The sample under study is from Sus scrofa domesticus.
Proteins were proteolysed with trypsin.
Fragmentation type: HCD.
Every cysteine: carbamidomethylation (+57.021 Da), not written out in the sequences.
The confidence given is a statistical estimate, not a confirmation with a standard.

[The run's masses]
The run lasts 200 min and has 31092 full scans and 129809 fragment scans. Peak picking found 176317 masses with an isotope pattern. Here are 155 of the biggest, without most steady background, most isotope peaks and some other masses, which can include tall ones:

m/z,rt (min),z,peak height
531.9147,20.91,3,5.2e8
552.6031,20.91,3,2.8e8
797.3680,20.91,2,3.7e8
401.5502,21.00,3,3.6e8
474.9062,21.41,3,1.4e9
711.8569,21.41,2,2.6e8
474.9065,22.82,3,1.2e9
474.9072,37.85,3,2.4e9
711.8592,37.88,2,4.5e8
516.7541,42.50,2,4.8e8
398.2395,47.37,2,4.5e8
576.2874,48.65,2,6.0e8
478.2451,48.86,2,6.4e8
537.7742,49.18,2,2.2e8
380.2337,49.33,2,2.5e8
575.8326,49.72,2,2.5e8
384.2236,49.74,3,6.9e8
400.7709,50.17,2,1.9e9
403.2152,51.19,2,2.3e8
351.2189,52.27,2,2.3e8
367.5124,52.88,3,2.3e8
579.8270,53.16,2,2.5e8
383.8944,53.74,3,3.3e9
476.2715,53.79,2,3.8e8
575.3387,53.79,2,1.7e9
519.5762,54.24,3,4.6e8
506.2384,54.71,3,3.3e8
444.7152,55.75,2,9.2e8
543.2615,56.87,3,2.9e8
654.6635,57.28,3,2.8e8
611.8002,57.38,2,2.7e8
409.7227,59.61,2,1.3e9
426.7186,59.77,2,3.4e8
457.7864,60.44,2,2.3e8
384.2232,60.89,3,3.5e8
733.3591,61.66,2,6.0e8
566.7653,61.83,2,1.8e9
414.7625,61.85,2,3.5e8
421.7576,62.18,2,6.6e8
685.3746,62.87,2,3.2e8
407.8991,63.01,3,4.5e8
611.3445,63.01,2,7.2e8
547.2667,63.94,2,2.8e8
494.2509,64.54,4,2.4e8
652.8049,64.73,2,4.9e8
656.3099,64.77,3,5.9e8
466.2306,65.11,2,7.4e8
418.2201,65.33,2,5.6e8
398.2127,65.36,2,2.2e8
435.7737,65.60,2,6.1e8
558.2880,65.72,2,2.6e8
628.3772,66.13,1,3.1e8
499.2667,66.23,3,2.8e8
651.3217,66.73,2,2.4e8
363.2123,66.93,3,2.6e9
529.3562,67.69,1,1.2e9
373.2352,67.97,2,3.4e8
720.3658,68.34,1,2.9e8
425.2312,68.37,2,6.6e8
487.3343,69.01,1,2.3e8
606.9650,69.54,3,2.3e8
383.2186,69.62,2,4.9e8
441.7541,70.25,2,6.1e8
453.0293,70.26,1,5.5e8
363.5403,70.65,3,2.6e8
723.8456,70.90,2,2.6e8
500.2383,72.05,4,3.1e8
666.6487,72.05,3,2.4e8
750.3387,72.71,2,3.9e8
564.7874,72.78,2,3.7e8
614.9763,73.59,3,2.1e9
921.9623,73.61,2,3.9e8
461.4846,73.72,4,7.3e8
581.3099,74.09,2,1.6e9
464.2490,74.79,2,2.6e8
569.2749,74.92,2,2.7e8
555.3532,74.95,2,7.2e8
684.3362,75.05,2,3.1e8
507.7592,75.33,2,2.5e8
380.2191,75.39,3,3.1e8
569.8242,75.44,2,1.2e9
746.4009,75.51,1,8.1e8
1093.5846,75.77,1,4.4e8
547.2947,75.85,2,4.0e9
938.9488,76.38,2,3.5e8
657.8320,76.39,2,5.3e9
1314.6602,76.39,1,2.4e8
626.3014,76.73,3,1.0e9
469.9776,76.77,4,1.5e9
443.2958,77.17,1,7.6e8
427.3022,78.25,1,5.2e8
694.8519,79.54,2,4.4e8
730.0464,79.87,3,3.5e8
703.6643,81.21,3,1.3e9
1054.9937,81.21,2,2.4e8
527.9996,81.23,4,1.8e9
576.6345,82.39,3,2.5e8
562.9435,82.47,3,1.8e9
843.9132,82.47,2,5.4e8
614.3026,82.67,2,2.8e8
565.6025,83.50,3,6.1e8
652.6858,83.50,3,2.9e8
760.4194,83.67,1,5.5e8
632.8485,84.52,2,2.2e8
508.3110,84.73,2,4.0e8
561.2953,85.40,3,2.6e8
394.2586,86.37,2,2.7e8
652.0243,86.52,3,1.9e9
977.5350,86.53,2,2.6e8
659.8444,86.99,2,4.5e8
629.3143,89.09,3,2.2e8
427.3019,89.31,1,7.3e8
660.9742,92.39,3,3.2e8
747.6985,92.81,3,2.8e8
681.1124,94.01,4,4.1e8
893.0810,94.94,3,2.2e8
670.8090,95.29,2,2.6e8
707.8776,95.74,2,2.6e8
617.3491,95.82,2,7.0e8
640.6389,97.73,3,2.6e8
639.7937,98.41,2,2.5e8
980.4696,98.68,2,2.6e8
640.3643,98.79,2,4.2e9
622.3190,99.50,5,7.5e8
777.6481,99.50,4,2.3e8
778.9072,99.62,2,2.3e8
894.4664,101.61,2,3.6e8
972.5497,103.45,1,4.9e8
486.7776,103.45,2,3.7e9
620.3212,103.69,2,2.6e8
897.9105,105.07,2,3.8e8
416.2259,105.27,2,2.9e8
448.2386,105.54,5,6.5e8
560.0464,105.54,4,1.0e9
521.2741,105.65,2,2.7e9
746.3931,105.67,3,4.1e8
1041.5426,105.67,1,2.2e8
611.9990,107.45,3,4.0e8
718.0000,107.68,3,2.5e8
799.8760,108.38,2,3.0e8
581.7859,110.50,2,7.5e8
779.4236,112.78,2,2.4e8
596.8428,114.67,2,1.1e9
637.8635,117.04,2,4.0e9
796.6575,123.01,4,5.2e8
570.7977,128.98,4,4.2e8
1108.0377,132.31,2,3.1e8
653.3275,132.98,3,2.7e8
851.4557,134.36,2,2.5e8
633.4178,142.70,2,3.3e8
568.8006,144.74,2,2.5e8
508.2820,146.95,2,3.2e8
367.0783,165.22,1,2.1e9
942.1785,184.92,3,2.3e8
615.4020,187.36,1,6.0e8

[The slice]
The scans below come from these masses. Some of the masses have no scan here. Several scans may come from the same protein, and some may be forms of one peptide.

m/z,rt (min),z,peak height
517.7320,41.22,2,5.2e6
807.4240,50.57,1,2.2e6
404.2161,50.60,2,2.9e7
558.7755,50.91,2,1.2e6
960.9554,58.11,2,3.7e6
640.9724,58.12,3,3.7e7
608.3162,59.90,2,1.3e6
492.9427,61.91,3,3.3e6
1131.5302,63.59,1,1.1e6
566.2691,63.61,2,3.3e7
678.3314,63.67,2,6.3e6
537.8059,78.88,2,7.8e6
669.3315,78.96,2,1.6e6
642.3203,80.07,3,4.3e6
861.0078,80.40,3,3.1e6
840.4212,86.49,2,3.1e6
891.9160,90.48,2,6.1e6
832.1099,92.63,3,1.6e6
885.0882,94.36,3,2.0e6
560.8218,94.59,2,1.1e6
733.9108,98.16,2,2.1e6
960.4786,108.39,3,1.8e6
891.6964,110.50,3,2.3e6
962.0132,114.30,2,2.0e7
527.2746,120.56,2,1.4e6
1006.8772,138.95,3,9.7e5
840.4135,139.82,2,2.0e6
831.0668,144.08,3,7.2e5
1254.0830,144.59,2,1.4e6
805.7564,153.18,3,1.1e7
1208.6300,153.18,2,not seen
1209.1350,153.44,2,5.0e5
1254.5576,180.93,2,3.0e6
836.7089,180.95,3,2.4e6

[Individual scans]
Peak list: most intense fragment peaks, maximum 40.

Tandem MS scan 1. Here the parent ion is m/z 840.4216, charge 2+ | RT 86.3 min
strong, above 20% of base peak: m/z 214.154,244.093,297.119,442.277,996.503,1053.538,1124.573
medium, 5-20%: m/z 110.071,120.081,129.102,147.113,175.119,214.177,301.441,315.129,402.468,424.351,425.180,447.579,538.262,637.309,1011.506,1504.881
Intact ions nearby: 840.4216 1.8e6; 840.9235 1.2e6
Peak identities:
m/z 175.119: y1 +R
m/z 442.277: y4 +PLG
m/z 996.503: y10
m/z 1053.538: y11 +G
m/z 1124.573: y12 +A
m/z 244.093: b3 +EGG
m/z 315.129: b4 +A
m/z 297.119: b4-H2O
m/z 425.180: b5-H2O
m/z 538.262: b6-H2O
Assignment: EGGAQLAGPAAEADPLGR
Match probability: 90%
Source protein: E3 ubiquitin-protein ligase RNF114 (RNF114, Q6J1I8)

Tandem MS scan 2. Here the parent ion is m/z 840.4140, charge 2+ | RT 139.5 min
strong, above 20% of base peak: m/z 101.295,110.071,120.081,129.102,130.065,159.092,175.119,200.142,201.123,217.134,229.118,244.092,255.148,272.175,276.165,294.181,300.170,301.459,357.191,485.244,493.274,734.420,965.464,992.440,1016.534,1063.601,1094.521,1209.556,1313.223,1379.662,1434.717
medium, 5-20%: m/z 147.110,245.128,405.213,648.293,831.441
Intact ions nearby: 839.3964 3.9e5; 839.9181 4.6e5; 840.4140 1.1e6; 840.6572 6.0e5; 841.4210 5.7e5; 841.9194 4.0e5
Peak identities:
m/z 147.110: y1 +K
m/z 294.181: y2 +F
m/z 493.274: y4 +AQ
m/z 734.420: y6 +QL
m/z 1094.521: y9 +EAC
m/z 1209.556: y10 +D
m/z 1379.662: y12 +GL
m/z 300.170: b2 +WL
m/z 357.191: b3 +G
m/z 129.102: y1-H2O
m/z 405.213: y3-NH3
m/z 272.175: a2
m/z 201.123: internal-LD-CO
m/z 229.118: internal-LD
m/z 120.081: imm(F)
m/z 159.092: imm(W)
Assignment: WLGLDEACQLAQFK at M+1
Match probability: 99%
Source protein: Bis(5'-nucleosyl)-tetraphosphatase [asymmetrical] (NUDT2, P50584)

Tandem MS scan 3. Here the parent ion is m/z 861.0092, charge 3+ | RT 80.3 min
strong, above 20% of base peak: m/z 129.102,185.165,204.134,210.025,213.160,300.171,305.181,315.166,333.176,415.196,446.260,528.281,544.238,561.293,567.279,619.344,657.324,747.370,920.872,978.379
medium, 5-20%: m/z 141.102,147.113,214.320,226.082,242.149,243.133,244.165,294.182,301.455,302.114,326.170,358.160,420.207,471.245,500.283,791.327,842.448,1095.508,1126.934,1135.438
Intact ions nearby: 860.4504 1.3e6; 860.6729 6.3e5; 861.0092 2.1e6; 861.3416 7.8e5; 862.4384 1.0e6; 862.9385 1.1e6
Peak identities: none
Assignment: not identified

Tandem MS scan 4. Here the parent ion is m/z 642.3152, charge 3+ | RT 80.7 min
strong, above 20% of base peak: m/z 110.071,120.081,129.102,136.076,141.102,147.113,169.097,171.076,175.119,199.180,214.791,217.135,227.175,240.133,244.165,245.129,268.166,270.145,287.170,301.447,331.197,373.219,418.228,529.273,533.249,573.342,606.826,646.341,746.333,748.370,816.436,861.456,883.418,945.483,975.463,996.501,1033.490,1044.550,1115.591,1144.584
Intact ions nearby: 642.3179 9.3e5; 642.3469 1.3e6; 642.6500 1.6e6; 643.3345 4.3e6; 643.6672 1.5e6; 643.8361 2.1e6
Peak identities:
m/z 175.119: y1 +R
m/z 373.219: y3 +PT
m/z 573.342: y5 +SI
m/z 287.170: y5++
m/z 861.456: y8 +SSN
m/z 1144.584: y10 +PW
m/z 245.129: b2 +FP
m/z 217.135: a2
m/z 110.071: imm(H)
m/z 120.081: imm(F)
Assignment: FPTGPGHSPWSSNSIPTR
Match probability: 90%
Source protein: Latent-transforming growth factor beta-binding protein 2 (LTBP2, A0A8D1Y1C0)
Probably co-isolated: APAVEGILDSPSK (2+, m/z 642.35): y1 147.113, b2 169.097, b3 240.133, y3 331.197, y4 418.228, y6 646.341, y11 1115.591

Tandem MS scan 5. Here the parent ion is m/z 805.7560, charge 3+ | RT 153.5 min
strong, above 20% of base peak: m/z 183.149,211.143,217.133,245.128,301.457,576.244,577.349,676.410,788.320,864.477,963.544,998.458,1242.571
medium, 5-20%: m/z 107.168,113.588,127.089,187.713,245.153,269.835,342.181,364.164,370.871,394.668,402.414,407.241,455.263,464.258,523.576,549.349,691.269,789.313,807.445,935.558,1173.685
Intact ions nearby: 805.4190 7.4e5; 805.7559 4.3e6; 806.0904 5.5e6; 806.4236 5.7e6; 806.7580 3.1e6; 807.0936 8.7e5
Peak identities:
m/z 364.164: y3 +GCK
m/z 576.244: y5 +PD
m/z 691.269: y6 +D
m/z 788.320: y7 +P
m/z 394.668: y7++
m/z 998.458: y9 +PI
m/z 1242.571: y11 +PF
m/z 407.241: b4
m/z 464.258: b5 +G
m/z 577.349: b6 +I
m/z 676.410: b7 +V
m/z 807.445: b8 +M
m/z 864.477: b9 +G
m/z 963.544: b10 +V
m/z 1173.685: b12 +PI
m/z 549.349: a6
m/z 183.149: internal-PI-CO
m/z 211.143: internal-PI
m/z 217.133: internal-PF-CO
m/z 245.128: internal-PF
m/z 342.181: internal-PFP
m/z 455.263: internal-PIPF
Assignment: AVVHGIVMGVPIPFPIPDPDGCK
Match probability: 99%
Source protein: Latent-transforming growth factor beta-binding protein 2 (LTBP2, A0A8D1Y1C0)

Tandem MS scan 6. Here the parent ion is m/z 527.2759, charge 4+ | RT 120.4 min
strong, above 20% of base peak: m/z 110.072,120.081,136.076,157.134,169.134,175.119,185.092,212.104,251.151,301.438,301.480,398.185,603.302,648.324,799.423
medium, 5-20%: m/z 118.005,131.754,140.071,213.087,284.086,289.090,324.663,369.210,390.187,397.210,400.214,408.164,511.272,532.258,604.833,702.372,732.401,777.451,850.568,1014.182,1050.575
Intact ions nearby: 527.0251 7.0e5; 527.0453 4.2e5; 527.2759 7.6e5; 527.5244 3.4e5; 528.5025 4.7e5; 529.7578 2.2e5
Peak identities:
m/z 175.119: y1 +R
m/z 532.258: y4 +YHG
m/z 603.302: y5 +A
m/z 702.372: y6 +V
m/z 799.423: y7 +P
m/z 400.214: y7++
m/z 213.087: b2-H2O
m/z 397.210: b4-H2O
m/z 398.185: internal-PNW
m/z 648.324: internal-PNWLH
m/z 110.072: imm(H)
m/z 136.076: imm(Y)
Assignment: ETALMPNWLHLPVAYHGR at M+1
Match probability: 90%
Source protein: Fumarylacetoacetase (A0A480KHP3)

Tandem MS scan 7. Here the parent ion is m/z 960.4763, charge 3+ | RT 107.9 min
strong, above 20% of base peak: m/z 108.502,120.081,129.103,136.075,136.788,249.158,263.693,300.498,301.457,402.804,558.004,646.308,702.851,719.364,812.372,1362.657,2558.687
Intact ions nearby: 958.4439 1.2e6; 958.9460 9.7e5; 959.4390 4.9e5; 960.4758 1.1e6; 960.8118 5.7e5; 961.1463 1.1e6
Peak identities:
m/z 1362.657: y13
m/z 719.364: b6
m/z 646.308: b11++
m/z 702.851: b12++ +L
m/z 129.103: y1-H2O
Assignment: VNRHPDPTTLCLIAAEAGLSEEETQK
Match probability: 60%
Alternatives: other (40%)
Source protein: Homeodomain-only protein (HOPX, Q8MJD6), if the peptide is right

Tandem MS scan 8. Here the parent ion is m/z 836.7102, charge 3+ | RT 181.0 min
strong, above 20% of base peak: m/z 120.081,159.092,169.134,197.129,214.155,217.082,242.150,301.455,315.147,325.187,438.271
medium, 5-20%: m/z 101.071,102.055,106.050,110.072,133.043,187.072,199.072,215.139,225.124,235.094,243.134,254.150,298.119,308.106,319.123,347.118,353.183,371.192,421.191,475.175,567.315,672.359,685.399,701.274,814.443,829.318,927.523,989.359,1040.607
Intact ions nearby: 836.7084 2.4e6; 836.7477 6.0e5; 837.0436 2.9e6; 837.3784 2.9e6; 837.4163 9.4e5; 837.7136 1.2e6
Peak identities:
m/z 106.050: y1 +S
m/z 235.094: y2 +E
m/z 672.359: y6
m/z 242.150: b2 +LQ
m/z 701.274: b6
m/z 829.318: b7 +Q
m/z 989.359: b8 +C
m/z 217.082: y2-H2O
m/z 225.124: b2-NH3
m/z 214.155: a2
m/z 325.187: internal-PVQ
m/z 353.183: internal-QIE-H2O
m/z 371.192: internal-QIE
m/z 421.191: internal-CLF
m/z 438.271: internal-QIPV
m/z 475.175: internal-CWQ
m/z 567.315: internal-PVQIE
m/z 101.071: imm(Q)
m/z 102.055: imm(E)
m/z 120.081: imm(F)
m/z 133.043: imm(C(cam))
m/z 159.092: imm(W)
Assignment: LQDDNDQCLFCWQIPVQIES
Match probability: 90%
Source protein: Latent-transforming growth factor beta-binding protein 2 (LTBP2, A0A8D1Y1C0)
Probably co-isolated: EGISQEALHTQMLTAVQEISHLIEPLASAAR (4+, m/z 836.69): b2 187.072, y7 685.399, y8 814.443, y9 927.523, y10 1040.607

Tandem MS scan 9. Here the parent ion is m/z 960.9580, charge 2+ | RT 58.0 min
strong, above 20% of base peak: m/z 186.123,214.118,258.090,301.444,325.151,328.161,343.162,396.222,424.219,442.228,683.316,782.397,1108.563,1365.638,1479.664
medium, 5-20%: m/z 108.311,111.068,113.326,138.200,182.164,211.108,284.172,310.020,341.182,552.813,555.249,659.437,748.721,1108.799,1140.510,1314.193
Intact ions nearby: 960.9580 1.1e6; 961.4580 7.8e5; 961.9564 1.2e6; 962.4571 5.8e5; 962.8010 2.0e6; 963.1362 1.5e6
Peak identities:
m/z 284.172: y2 +HK
m/z 782.397: y6
m/z 1108.563: y9 +PTQ
m/z 1365.638: y11 +PC
m/z 683.316: y11++
m/z 1479.664: y12 +N
m/z 343.162: b3 +EVN
m/z 442.228: b4 +V
m/z 211.108: b2-H2O
m/z 325.151: b3-H2O
m/z 424.219: b4-H2O
m/z 186.123: internal-VN-CO
m/z 214.118: internal-VN
m/z 258.090: internal-PC
m/z 328.161: internal-NVN
Assignment: EVNVNPCPTQPCQLHK
Match probability: 90%
Source protein: Latent-transforming growth factor beta-binding protein 2 (LTBP2, A0A8D1Y1C0)

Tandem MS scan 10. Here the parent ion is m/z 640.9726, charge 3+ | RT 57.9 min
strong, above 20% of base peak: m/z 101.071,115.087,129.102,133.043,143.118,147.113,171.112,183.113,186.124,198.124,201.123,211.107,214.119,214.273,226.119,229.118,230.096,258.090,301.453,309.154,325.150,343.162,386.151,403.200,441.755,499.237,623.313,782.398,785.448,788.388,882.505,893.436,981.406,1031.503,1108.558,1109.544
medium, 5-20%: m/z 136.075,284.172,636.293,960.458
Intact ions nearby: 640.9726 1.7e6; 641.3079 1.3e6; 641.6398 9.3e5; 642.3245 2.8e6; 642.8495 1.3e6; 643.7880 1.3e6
The same neutral mass as scan 9, at another charge and at about the same time. Shared peaks include scan 9's b3, y2, y6 and y9.
Peak identities:
m/z 147.113: y1 +K
m/z 284.172: y2 +H
m/z 782.398: y6
m/z 1108.558: y9 +PTQ
m/z 229.118: b2 +EV
m/z 343.162: b3 +N
m/z 129.102: y1-H2O
m/z 893.436: y7-NH3
m/z 211.107: b2-H2O
m/z 325.150: b3-H2O
m/z 636.293: b6-NH3
m/z 201.123: a2
m/z 386.151: internal-QPC
m/z 499.237: internal-PCQL
m/z 101.071: imm(Q)
m/z 133.043: imm(C(cam))
Assignment: EVNVNPCPTQPCQLHK
Match probability: 90%
Source protein: Latent-transforming growth factor beta-binding protein 2 (LTBP2, A0A8D1Y1C0)

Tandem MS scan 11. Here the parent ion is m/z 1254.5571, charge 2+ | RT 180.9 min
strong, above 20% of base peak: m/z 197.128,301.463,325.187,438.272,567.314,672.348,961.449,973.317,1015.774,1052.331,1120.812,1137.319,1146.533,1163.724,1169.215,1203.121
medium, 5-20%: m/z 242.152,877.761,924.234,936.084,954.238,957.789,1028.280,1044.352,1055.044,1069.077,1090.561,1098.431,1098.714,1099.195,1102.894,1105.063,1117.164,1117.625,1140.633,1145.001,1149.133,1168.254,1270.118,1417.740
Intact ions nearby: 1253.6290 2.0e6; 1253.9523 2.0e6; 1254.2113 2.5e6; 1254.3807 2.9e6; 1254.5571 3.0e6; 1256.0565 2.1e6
Peak identities:
m/z 672.348: y6
m/z 242.152: b2 +LQ
Assignment: LQDDNDQCLFCWQIPVQIES
Match probability: 60%
Alternatives: other (40%)
Source protein: Latent-transforming growth factor beta-binding protein 2 (LTBP2, A0A8D1Y1C0), if the peptide is right

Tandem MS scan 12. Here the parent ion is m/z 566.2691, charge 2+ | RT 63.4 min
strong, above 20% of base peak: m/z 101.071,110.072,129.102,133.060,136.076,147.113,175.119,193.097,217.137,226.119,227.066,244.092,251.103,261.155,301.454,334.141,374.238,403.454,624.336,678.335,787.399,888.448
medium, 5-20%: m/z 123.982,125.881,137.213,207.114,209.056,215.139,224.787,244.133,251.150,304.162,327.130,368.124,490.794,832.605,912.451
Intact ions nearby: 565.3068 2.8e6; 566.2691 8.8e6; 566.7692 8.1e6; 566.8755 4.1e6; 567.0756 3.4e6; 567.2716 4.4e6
Peak identities:
m/z 147.113: y1 +K
m/z 261.155: y2 +N
m/z 374.238: y3 +L
m/z 624.336: y5 +SY
m/z 787.399: y6 +Y
m/z 888.448: y7 +T
m/z 244.092: b2 +DQ
m/z 129.102: y1-H2O
m/z 304.162: y5-NH3++
m/z 227.066: b2-NH3
m/z 327.130: b3-H2O
m/z 101.071: imm(Q)
m/z 136.076: imm(Y)
Assignment: DQTYSYLNK
Match probability: 99%
Source protein: Latent-transforming growth factor beta-binding protein 2 (LTBP2, A0A8D1Y1C0)

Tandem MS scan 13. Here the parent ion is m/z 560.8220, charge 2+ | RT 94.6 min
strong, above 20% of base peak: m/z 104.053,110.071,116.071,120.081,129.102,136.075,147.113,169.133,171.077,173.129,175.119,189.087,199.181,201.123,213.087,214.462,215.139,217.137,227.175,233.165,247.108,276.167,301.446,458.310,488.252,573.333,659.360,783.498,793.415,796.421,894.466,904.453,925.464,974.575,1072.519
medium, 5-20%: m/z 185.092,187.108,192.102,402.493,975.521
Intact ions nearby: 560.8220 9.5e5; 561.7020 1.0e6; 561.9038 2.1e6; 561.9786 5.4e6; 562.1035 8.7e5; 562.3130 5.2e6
Peak identities:
m/z 175.119: y1 +R
m/z 458.310: y4 +GII
m/z 573.333: y5 +D
m/z 793.415: y7 +GY
m/z 894.466: y8 +T
m/z 227.175: b2 +LL
m/z 199.181: a2
m/z 136.075: imm(Y)
Assignment: LLTGYDGIIR
Match probability: 99%
Source protein: Palmdelphin (PALMD, Q2MJV9)

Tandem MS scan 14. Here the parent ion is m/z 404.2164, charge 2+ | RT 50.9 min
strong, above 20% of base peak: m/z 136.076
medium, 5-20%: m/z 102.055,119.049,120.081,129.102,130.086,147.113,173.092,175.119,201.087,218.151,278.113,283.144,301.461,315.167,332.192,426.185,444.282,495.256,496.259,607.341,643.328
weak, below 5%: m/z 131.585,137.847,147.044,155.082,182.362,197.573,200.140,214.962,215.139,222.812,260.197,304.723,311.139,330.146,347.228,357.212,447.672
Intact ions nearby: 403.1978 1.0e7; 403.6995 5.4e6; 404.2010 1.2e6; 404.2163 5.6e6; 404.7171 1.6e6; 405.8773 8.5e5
Peak identities:
m/z 147.113: y1 +K
m/z 260.197: y2 +I
m/z 347.228: y3 +S
m/z 444.282: y4 +P
m/z 607.341: y5 +Y
m/z 201.087: b2 +AE
m/z 129.102: y1-H2O
m/z 130.086: y1-NH3
m/z 173.092: a2
m/z 102.055: imm(E)
m/z 136.076: imm(Y)
Assignment: AEYPSIK
Match probability: 99%
Source protein: Latent-transforming growth factor beta-binding protein 2 (LTBP2, A0A8D1Y1C0)

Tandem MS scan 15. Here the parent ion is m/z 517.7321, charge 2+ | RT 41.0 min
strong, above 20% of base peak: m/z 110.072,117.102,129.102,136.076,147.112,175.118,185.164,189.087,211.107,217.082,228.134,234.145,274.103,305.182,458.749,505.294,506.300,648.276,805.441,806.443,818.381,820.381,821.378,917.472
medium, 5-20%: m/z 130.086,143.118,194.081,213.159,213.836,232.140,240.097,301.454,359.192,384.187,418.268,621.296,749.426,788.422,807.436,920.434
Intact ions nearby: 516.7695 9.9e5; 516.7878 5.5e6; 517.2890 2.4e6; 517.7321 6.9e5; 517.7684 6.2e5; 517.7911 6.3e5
Peak identities:
m/z 175.118: y1 +R
m/z 648.276: y5
m/z 818.381: y7 +GL
m/z 217.082: b2 +SE
m/z 274.103: b3 +G
m/z 189.087: a2
Assignment: SEGLPSECR
Match probability: 55%
Alternatives: other (45%)
Source protein: Homeodomain-only protein (HOPX, Q8MJD6), if the peptide is right

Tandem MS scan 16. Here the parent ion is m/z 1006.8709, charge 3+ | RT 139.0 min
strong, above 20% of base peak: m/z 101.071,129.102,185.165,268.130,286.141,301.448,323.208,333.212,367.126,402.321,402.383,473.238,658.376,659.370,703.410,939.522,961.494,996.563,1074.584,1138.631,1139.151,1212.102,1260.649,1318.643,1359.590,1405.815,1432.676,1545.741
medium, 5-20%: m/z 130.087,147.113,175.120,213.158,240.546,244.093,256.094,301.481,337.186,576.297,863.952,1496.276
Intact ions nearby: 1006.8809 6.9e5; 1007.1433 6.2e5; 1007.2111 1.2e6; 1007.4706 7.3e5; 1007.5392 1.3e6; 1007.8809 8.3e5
Peak identities:
m/z 147.113: y1 +K
m/z 333.212: y3 +SV
m/z 658.376: y6 +PEV
m/z 1405.815: y13
m/z 703.410: y13++
m/z 939.522: y17++
m/z 1138.631: y21++
m/z 213.158: b2 +LV
m/z 129.102: y1-H2O
m/z 130.087: y1-NH3
m/z 323.208: b3-H2O
m/z 185.165: a2
m/z 268.130: internal-PST-H2O
m/z 286.141: internal-PST
m/z 473.238: internal-PFLD
m/z 101.071: imm(Q)
Assignment: LVQDGTEPSTLPFLDPNARPLVPEVSVK
Match probability: 90%
Source protein: Multifunctional protein CAD (A0A480YGC3)

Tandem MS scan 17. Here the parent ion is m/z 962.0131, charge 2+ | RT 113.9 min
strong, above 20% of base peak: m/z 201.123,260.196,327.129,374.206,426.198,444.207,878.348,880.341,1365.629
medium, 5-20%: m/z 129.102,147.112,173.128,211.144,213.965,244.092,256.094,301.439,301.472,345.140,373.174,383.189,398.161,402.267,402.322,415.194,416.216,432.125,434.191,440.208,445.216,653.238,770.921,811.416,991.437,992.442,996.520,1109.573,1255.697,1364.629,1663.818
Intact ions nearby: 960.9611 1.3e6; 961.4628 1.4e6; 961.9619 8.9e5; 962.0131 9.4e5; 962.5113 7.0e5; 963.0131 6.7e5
Peak identities:
m/z 147.112: y1 +K
m/z 260.196: y2 +L
m/z 1255.697: y11
m/z 770.921: y14++ +GDI
m/z 383.189: b4
m/z 440.208: b5 +G
m/z 1663.818: b16
m/z 129.102: y1-H2O
Assignment: [Gln->pyro-Glu]-QATVGDINTERPGILDLK
Match probability: 90%
Source protein: Acyl-CoA-binding protein (DBI, P12026)
Probably co-isolated: AGDTVIPLYIPQCGECK (2+, m/z 960.96): b3 244.092, b4 345.140, b5 444.207, y5 653.238, y7 878.348, y11 1364.629

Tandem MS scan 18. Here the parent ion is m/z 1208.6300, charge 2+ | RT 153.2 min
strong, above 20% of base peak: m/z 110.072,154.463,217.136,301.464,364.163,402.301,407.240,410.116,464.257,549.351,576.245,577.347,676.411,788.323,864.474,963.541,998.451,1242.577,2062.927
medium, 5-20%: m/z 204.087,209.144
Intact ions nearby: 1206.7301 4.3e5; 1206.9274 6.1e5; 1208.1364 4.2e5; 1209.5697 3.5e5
Peak identities:
m/z 364.163: y3 +GCK
m/z 576.245: y5 +PD
m/z 788.323: y7 +PD
m/z 998.451: y9 +PI
m/z 1242.577: y11 +PF
m/z 407.240: b4
m/z 464.257: b5 +G
m/z 577.347: b6 +I
m/z 676.411: b7 +V
m/z 864.474: b9 +MG
m/z 963.541: b10 +V
m/z 549.351: a6
m/z 110.072: imm(H)
Assignment: AVVHGIVMGVPIPFPIPDPDGCK at M+1
Match probability: 99%
Source protein: Latent-transforming growth factor beta-binding protein 2 (LTBP2, A0A8D1Y1C0)

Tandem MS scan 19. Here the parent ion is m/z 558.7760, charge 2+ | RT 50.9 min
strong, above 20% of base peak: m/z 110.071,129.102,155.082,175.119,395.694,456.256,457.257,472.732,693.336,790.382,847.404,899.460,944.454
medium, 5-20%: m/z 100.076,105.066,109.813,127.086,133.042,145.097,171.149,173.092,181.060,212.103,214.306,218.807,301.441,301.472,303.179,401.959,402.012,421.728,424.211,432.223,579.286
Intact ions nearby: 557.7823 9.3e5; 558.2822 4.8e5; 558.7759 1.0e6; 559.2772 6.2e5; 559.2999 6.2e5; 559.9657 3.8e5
Peak identities:
m/z 175.119: y1 +R
m/z 432.223: y3 +QE
m/z 579.286: y4 +F
m/z 693.336: y5 +N
m/z 790.382: y6 +P
m/z 395.694: y6++
m/z 847.404: y7 +G
m/z 944.454: y8 +P
m/z 472.732: y8++
m/z 173.092: b2 +AT
m/z 155.082: b2-H2O
m/z 145.097: a2
m/z 212.103: internal-PN
Assignment: ATPGPNFQER
Match probability: 99%
Source protein: Palmdelphin (PALMD, Q2MJV9)

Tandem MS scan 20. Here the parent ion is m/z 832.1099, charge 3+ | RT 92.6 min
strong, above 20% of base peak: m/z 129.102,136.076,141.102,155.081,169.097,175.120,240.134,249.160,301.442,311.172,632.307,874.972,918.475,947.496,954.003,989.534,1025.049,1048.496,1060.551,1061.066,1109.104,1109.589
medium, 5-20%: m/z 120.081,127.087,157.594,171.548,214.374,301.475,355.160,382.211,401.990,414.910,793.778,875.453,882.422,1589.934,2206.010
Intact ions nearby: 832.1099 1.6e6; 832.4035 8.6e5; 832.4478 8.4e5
Peak identities:
m/z 175.120: y1 +R
m/z 874.972: y17++
m/z 918.475: y18++ +S
m/z 954.003: y19++ +A
m/z 989.534: y20++ +A
m/z 1025.049: y21++ +A
m/z 1060.551: y22++ +A
m/z 1109.104: y23++ +P
m/z 947.496: y9-NH3
m/z 249.160: a2
m/z 127.087: internal-GP-CO
m/z 141.102: internal-PA-CO
m/z 155.081: internal-GP
m/z 169.097: internal-PA
m/z 240.134: internal-PAA
m/z 311.172: internal-PAAA
m/z 382.211: internal-PAAAA
m/z 136.076: imm(Y)
Assignment: LYPAAAASGQLTSNALPVGPGPERR at M+1
Match probability: 90%
Source protein: Latent-transforming growth factor beta-binding protein 2 (LTBP2, A0A8D1Y1C0)

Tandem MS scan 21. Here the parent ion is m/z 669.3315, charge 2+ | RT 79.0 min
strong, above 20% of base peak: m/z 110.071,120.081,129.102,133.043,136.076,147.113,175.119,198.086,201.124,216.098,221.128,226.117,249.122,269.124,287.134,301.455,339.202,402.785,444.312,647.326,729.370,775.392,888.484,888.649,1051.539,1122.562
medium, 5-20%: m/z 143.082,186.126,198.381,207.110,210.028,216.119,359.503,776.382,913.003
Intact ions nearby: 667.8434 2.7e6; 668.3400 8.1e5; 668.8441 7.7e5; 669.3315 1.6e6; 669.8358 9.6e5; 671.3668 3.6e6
Peak identities:
m/z 175.119: y1 +R
m/z 647.326: y5
m/z 775.392: y6 +Q
m/z 888.484: y7 +L
m/z 1051.539: y8 +Y
m/z 1122.562: y9 +A
m/z 216.098: b2 +NT
m/z 287.134: b3 +A
m/z 198.086: b2-H2O
m/z 269.124: b3-H2O
m/z 136.076: imm(Y)
Assignment: NTAYLQMNNLR
Match probability: 99%
Source protein: IgG heavy chain (A0A480WYE0)

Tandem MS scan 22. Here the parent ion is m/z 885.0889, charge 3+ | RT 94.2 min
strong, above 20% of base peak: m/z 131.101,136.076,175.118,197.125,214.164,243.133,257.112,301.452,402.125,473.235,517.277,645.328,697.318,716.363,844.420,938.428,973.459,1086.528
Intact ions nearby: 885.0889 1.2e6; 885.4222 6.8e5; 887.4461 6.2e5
Peak identities:
m/z 175.118: y1 +R
m/z 517.277: y5
m/z 645.328: y6 +Q
m/z 716.363: y7 +A
m/z 844.420: y8 +Q
m/z 973.459: y9 +E
m/z 938.428: b9
m/z 697.318: b14++
m/z 243.133: internal-EI
Assignment: MAEIGEHVAPSEAASSLEQAQAAAER
Match probability: 90%
Source protein: Multifunctional protein CAD (A0A480YGC3)

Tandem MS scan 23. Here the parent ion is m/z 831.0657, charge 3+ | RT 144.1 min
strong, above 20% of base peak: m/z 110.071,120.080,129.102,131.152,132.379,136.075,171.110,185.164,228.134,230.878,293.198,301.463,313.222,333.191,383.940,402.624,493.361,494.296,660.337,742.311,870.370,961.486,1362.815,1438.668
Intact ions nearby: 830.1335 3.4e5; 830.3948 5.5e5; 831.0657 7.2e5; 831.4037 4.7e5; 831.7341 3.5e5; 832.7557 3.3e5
Peak identities:
m/z 333.191: y2 +WK
m/z 660.337: y6
m/z 961.486: y9 +MGL
m/z 742.311: b6
m/z 870.370: b7 +Q
m/z 129.102: y1-H2O
m/z 228.134: internal-GLG
m/z 110.071: imm(H)
m/z 120.080: imm(F)
Assignment: HQDVFDQPTLNSFMGLGQAAWK at M+1
Match probability: 55%
Alternatives: HQDVFDQPTLN[Deamidated]SFMGLGQAAWK (5%); other (40%)
Deamidation and a 13C precursor both add about 1 Da.
Source protein: Fumarylacetoacetase (A0A480KHP3), if the peptide is right

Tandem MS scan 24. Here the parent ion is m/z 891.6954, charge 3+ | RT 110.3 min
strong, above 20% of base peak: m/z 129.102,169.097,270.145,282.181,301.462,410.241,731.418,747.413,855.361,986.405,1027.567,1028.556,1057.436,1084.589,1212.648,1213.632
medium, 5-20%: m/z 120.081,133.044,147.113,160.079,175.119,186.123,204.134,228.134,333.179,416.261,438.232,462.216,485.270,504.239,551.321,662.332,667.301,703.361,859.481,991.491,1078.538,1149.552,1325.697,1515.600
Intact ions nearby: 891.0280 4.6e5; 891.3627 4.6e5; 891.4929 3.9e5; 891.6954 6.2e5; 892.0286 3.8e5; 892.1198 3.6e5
Peak identities:
m/z 147.113: y1 +K
m/z 504.239: y4 +NQD
m/z 667.301: y5 +Y
m/z 855.361: y7 +GM
m/z 986.405: y8 +M
m/z 1057.436: y9 +A
m/z 129.102: y1-H2O
m/z 120.081: imm(F)
m/z 133.044: imm(C(cam))
Assignment: MTYMVHDFTDCGGVAMGMYNQDK at M+2
Match probability: 90%
Source protein: Isocitrate dehydrogenase [NADP] (IDH1, A0A8D1EGL4)

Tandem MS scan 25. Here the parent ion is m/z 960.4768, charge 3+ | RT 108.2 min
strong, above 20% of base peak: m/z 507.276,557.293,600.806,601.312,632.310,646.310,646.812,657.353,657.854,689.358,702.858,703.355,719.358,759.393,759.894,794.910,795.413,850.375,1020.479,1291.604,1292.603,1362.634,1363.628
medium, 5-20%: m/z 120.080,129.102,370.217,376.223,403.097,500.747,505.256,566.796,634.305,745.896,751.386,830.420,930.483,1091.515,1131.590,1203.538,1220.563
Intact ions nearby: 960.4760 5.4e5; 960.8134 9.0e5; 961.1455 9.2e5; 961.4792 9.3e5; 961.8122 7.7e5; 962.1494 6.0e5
Peak identities:
m/z 376.223: y3 +TQK
m/z 505.256: y4 +E
m/z 634.305: y5 +E
m/z 850.375: y7 +SE
m/z 1020.479: y9 +GL
m/z 1091.515: y10 +A
m/z 1220.563: y11 +E
m/z 1362.634: y13 +AA
m/z 370.217: b3 +VNR
m/z 507.276: b4 +H
m/z 719.358: b6 +PD
m/z 1131.590: b10
m/z 1291.604: b11 +C
m/z 646.310: b11++
m/z 702.858: b12++ +L
m/z 759.393: b13++ +I
m/z 794.910: b14++ +A
m/z 830.420: b15++ +A
m/z 930.483: b17++ +EA
m/z 129.102: y1-H2O
m/z 1203.538: y11-NH3
m/z 500.747: b9-H2O++
m/z 557.293: b10-H2O++
m/z 646.812: b11++ isotope
m/z 703.355: b12++ isotope
m/z 759.894: b13++ isotope
m/z 795.413: b14++ isotope
m/z 1292.603: b11 isotope
m/z 1363.628: y13 isotope
Assignment: VNRHPDPTTLCLIAAEAGLSEEETQK
Match probability: 99%
Source protein: Homeodomain-only protein (HOPX, Q8MJD6)

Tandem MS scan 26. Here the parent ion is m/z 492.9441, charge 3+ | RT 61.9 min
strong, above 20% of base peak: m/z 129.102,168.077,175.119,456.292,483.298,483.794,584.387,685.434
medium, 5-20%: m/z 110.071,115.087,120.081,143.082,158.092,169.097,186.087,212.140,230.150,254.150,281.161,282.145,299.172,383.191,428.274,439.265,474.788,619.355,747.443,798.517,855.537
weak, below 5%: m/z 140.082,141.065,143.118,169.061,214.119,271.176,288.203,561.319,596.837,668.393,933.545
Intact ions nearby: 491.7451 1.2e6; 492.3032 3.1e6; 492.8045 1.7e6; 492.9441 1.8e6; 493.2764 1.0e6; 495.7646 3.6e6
Peak identities:
m/z 175.119: y1 +R
m/z 619.355: y5
m/z 747.443: y6 +K
m/z 933.545: y8 +SV
m/z 561.319: y10++ +ST
m/z 596.837: y11++ +A
m/z 143.082: b2 +AA
m/z 214.119: b3 +A
m/z 158.092: y1-NH3
m/z 115.087: a2
m/z 120.081: imm(F)
Assignment: AAAAASTSVKPIFSR
Match probability: 99%
Source protein: NADH dehydrogenase [ubiquinone] 1 alpha subcomplex subunit 6 (A0A8D1W6V0)

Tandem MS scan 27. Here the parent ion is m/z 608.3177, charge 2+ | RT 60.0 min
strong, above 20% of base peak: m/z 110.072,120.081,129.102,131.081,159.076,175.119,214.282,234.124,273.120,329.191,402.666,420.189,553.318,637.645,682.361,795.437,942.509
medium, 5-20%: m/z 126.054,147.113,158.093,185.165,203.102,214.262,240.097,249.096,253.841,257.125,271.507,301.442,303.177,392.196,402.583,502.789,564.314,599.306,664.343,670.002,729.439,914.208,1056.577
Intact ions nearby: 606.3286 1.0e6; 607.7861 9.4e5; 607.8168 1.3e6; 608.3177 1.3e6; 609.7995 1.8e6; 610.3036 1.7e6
Peak identities:
m/z 175.119: y1 +R
m/z 303.177: y2 +Q
m/z 553.318: y4 +HI
m/z 682.361: y5 +E
m/z 795.437: y6 +I
m/z 942.509: y7 +F
m/z 1056.577: y8 +N
m/z 159.076: b2 +SA
m/z 273.120: b3 +N
m/z 420.189: b4 +F
m/z 158.093: y1-NH3
m/z 664.343: y5-H2O
m/z 131.081: a2
m/z 599.306: precursor-NH3++
m/z 110.072: imm(H)
m/z 120.081: imm(F)
Assignment: SANFIEHIQR at M+1
Match probability: 99%
Source protein: E3 ubiquitin-protein ligase RNF114 (RNF114, Q6J1I8)

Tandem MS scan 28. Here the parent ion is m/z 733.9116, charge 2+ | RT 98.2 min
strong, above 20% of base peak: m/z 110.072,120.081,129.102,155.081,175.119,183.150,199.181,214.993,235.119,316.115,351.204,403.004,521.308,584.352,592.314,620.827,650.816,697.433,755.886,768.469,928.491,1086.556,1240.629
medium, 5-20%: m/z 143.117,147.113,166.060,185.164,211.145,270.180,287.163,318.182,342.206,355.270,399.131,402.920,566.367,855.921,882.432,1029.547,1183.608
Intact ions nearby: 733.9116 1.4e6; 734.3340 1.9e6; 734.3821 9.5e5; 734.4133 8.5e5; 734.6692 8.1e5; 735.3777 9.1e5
Peak identities:
m/z 175.119: y1 +R
m/z 584.352: y5
m/z 697.433: y6 +L
m/z 768.469: y7 +A
m/z 928.491: y8 +C
m/z 1029.547: y9 +T
m/z 1086.556: y10 +G
m/z 1183.608: y11 +P
m/z 592.314: y11++
m/z 1240.629: y12 +G
m/z 620.827: y12++
m/z 521.308: b6-H2O
m/z 199.181: a2
m/z 155.081: internal-GP
m/z 183.150: internal-LP-CO
m/z 211.145: internal-LP
Assignment: LLGPGTCALPLAQR
Match probability: 99%
Source protein: Latent-transforming growth factor beta-binding protein 2 (LTBP2, A0A8D1Y1C0)

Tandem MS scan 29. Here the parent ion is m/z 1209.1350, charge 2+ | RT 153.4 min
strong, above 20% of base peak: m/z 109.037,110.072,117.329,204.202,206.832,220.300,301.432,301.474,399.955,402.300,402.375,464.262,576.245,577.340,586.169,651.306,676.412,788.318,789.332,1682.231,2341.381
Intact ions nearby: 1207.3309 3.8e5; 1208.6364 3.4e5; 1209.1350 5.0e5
Peak identities:
m/z 576.245: y5
m/z 788.318: y7 +PD
m/z 464.262: b5
m/z 577.340: b6 +I
m/z 676.412: b7 +V
m/z 110.072: imm(H)
Assignment: AVVHGIVMGVPIPFPIPDPDGCK at M+2
Match probability: 60%
Alternatives: other (40%)
Source protein: Latent-transforming growth factor beta-binding protein 2 (LTBP2, A0A8D1Y1C0), if the peptide is right

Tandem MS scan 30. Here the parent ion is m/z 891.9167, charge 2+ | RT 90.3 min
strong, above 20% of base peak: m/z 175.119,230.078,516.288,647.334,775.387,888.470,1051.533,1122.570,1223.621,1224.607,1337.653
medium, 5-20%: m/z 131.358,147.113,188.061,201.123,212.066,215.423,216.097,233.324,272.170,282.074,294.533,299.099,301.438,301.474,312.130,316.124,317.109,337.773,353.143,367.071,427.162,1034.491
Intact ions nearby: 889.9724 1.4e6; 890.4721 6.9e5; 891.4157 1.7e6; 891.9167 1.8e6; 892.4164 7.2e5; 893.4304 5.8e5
Peak identities:
m/z 175.119: y1 +R
m/z 516.288: y4 +NNL
m/z 647.334: y5 +M
m/z 775.387: y6 +Q
m/z 888.470: y7 +L
m/z 1051.533: y8 +Y
m/z 1122.570: y9 +A
m/z 1223.621: y10 +T
m/z 1337.653: y11 +N
m/z 230.078: b2 +DN
m/z 317.109: b3 +S
m/z 212.066: b2-H2O
m/z 299.099: b3-H2O
m/z 427.162: b4-H2O
m/z 216.097: internal-SQ
Assignment: DNSQNTAYLQMNNLR at M+1
Match probability: 99%
Source protein: IgG heavy chain (A0A480WYE0)

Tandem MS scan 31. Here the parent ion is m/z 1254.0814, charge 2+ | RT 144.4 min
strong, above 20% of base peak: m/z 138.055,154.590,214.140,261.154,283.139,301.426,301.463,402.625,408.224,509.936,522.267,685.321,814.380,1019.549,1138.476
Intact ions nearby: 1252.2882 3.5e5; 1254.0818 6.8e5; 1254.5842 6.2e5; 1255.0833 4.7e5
Peak identities:
m/z 261.154: y2 +NK
m/z 408.224: y3 +F
m/z 522.267: y4 +N
m/z 685.321: y5 +Y
m/z 814.380: y6 +E
m/z 283.139: internal-PAN
Assignment: [Acetyl]-SAEPANGPTEDQVEILEYNFNK
Match probability: 60%
Alternatives: other (40%)
Source protein: Homeodomain-only protein (HOPX, Q8MJD6), if the peptide is right

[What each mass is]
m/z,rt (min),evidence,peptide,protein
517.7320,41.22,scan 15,SEGLPSECR (uncertain),"HOPX, if the peptide is right"
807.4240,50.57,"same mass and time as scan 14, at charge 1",AEYPSIK,LTBP2
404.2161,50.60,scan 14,AEYPSIK,LTBP2
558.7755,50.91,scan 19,ATPGPNFQER,PALMD
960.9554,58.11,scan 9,EVNVNPCPTQPCQLHK,LTBP2
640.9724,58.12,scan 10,EVNVNPCPTQPCQLHK,LTBP2
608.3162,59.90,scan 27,SANFIEHIQR at M+1,RNF114
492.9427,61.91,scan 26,AAAAASTSVKPIFSR,NADH dehydrogenase [ubiquinone] 1 alpha subcomplex subunit 6 (A0A8D1W6V0)
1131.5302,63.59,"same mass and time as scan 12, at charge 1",DQTYSYLNK,LTBP2
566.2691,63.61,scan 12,DQTYSYLNK,LTBP2
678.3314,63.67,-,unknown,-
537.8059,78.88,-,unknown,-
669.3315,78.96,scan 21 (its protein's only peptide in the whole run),NTAYLQMNNLR,IgG heavy chain (A0A480WYE0) (rests on one peptide)
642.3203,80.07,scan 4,FPTGPGHSPWSSNSIPTR,LTBP2
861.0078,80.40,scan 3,unknown,-
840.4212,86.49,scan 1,EGGAQLAGPAAEADPLGR,RNF114
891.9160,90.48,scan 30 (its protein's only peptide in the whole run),DNSQNTAYLQMNNLR at M+1,IgG heavy chain (A0A480WYE0) (rests on one peptide)
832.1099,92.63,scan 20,LYPAAAASGQLTSNALPVGPGPERR at M+1,LTBP2
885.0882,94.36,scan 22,MAEIGEHVAPSEAASSLEQAQAAAER,Multifunctional protein CAD (A0A480YGC3)
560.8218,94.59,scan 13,LLTGYDGIIR,PALMD
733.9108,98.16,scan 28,LLGPGTCALPLAQR,LTBP2
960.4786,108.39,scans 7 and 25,VNRHPDPTTLCLIAAEAGLSEEETQK,HOPX
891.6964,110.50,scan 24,MTYMVHDFTDCGGVAMGMYNQDK at M+2,IDH1
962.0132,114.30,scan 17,[Gln->pyro-Glu]-QATVGDINTERPGILDLK,DBI
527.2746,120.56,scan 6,ETALMPNWLHLPVAYHGR at M+1,Fumarylacetoacetase (A0A480KHP3)
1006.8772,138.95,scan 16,LVQDGTEPSTLPFLDPNARPLVPEVSVK,Multifunctional protein CAD (A0A480YGC3)
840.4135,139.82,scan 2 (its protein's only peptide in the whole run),WLGLDEACQLAQFK at M+1,NUDT2 (rests on one peptide)
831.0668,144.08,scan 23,HQDVFDQPTLNSFMGLGQAAWK at M+1 (uncertain),"Fumarylacetoacetase (A0A480KHP3), if the peptide is right"
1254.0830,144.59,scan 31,[Acetyl]-SAEPANGPTEDQVEILEYNFNK (uncertain),"HOPX, if the peptide is right"
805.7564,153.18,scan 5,AVVHGIVMGVPIPFPIPDPDGCK,LTBP2
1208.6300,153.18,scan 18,AVVHGIVMGVPIPFPIPDPDGCK at M+1,LTBP2
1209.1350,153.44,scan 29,AVVHGIVMGVPIPFPIPDPDGCK at M+2 (uncertain),"LTBP2, if the peptide is right"
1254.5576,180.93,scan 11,LQDDNDQCLFCWQIPVQIES (uncertain),"LTBP2, if the peptide is right"
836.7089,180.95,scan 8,LQDDNDQCLFCWQIPVQIES,LTBP2

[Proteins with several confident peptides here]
- Scans 1 and 27: 2 peptides of E3 ubiquitin-protein ligase RNF114 (RNF114, Q6J1I8). These scans cover residues 9-26 and 188-197 of its 228 residues.
- Scans 4, 5, 8, 9, 10, 12, 14, 18, 20 and 28: 8 peptides of Latent-transforming growth factor beta-binding protein 2 (LTBP2, A0A8D1Y1C0). These scans cover residues 289-313, 504-521, 666-679, 1689-1704, 1725-1747, 1757-1765, 1770-1776 and 1783-1802 of its 1802 residues. Scans 11 and 29 may belong here too.
- Scans 13 and 19: 2 peptides of Palmdelphin (PALMD, Q2MJV9). These scans cover residues 277-286 and 432-441 of its 551 residues.
- Scans 16 and 22: 2 peptides of Multifunctional protein CAD (A0A480YGC3). These scans cover residues 178-205 and 562-587 of its 2265 residues.
- Scans 21 and 30: 2 peptides of IgG heavy chain (A0A480WYE0). These scans cover residues 40-54 of its 410 residues.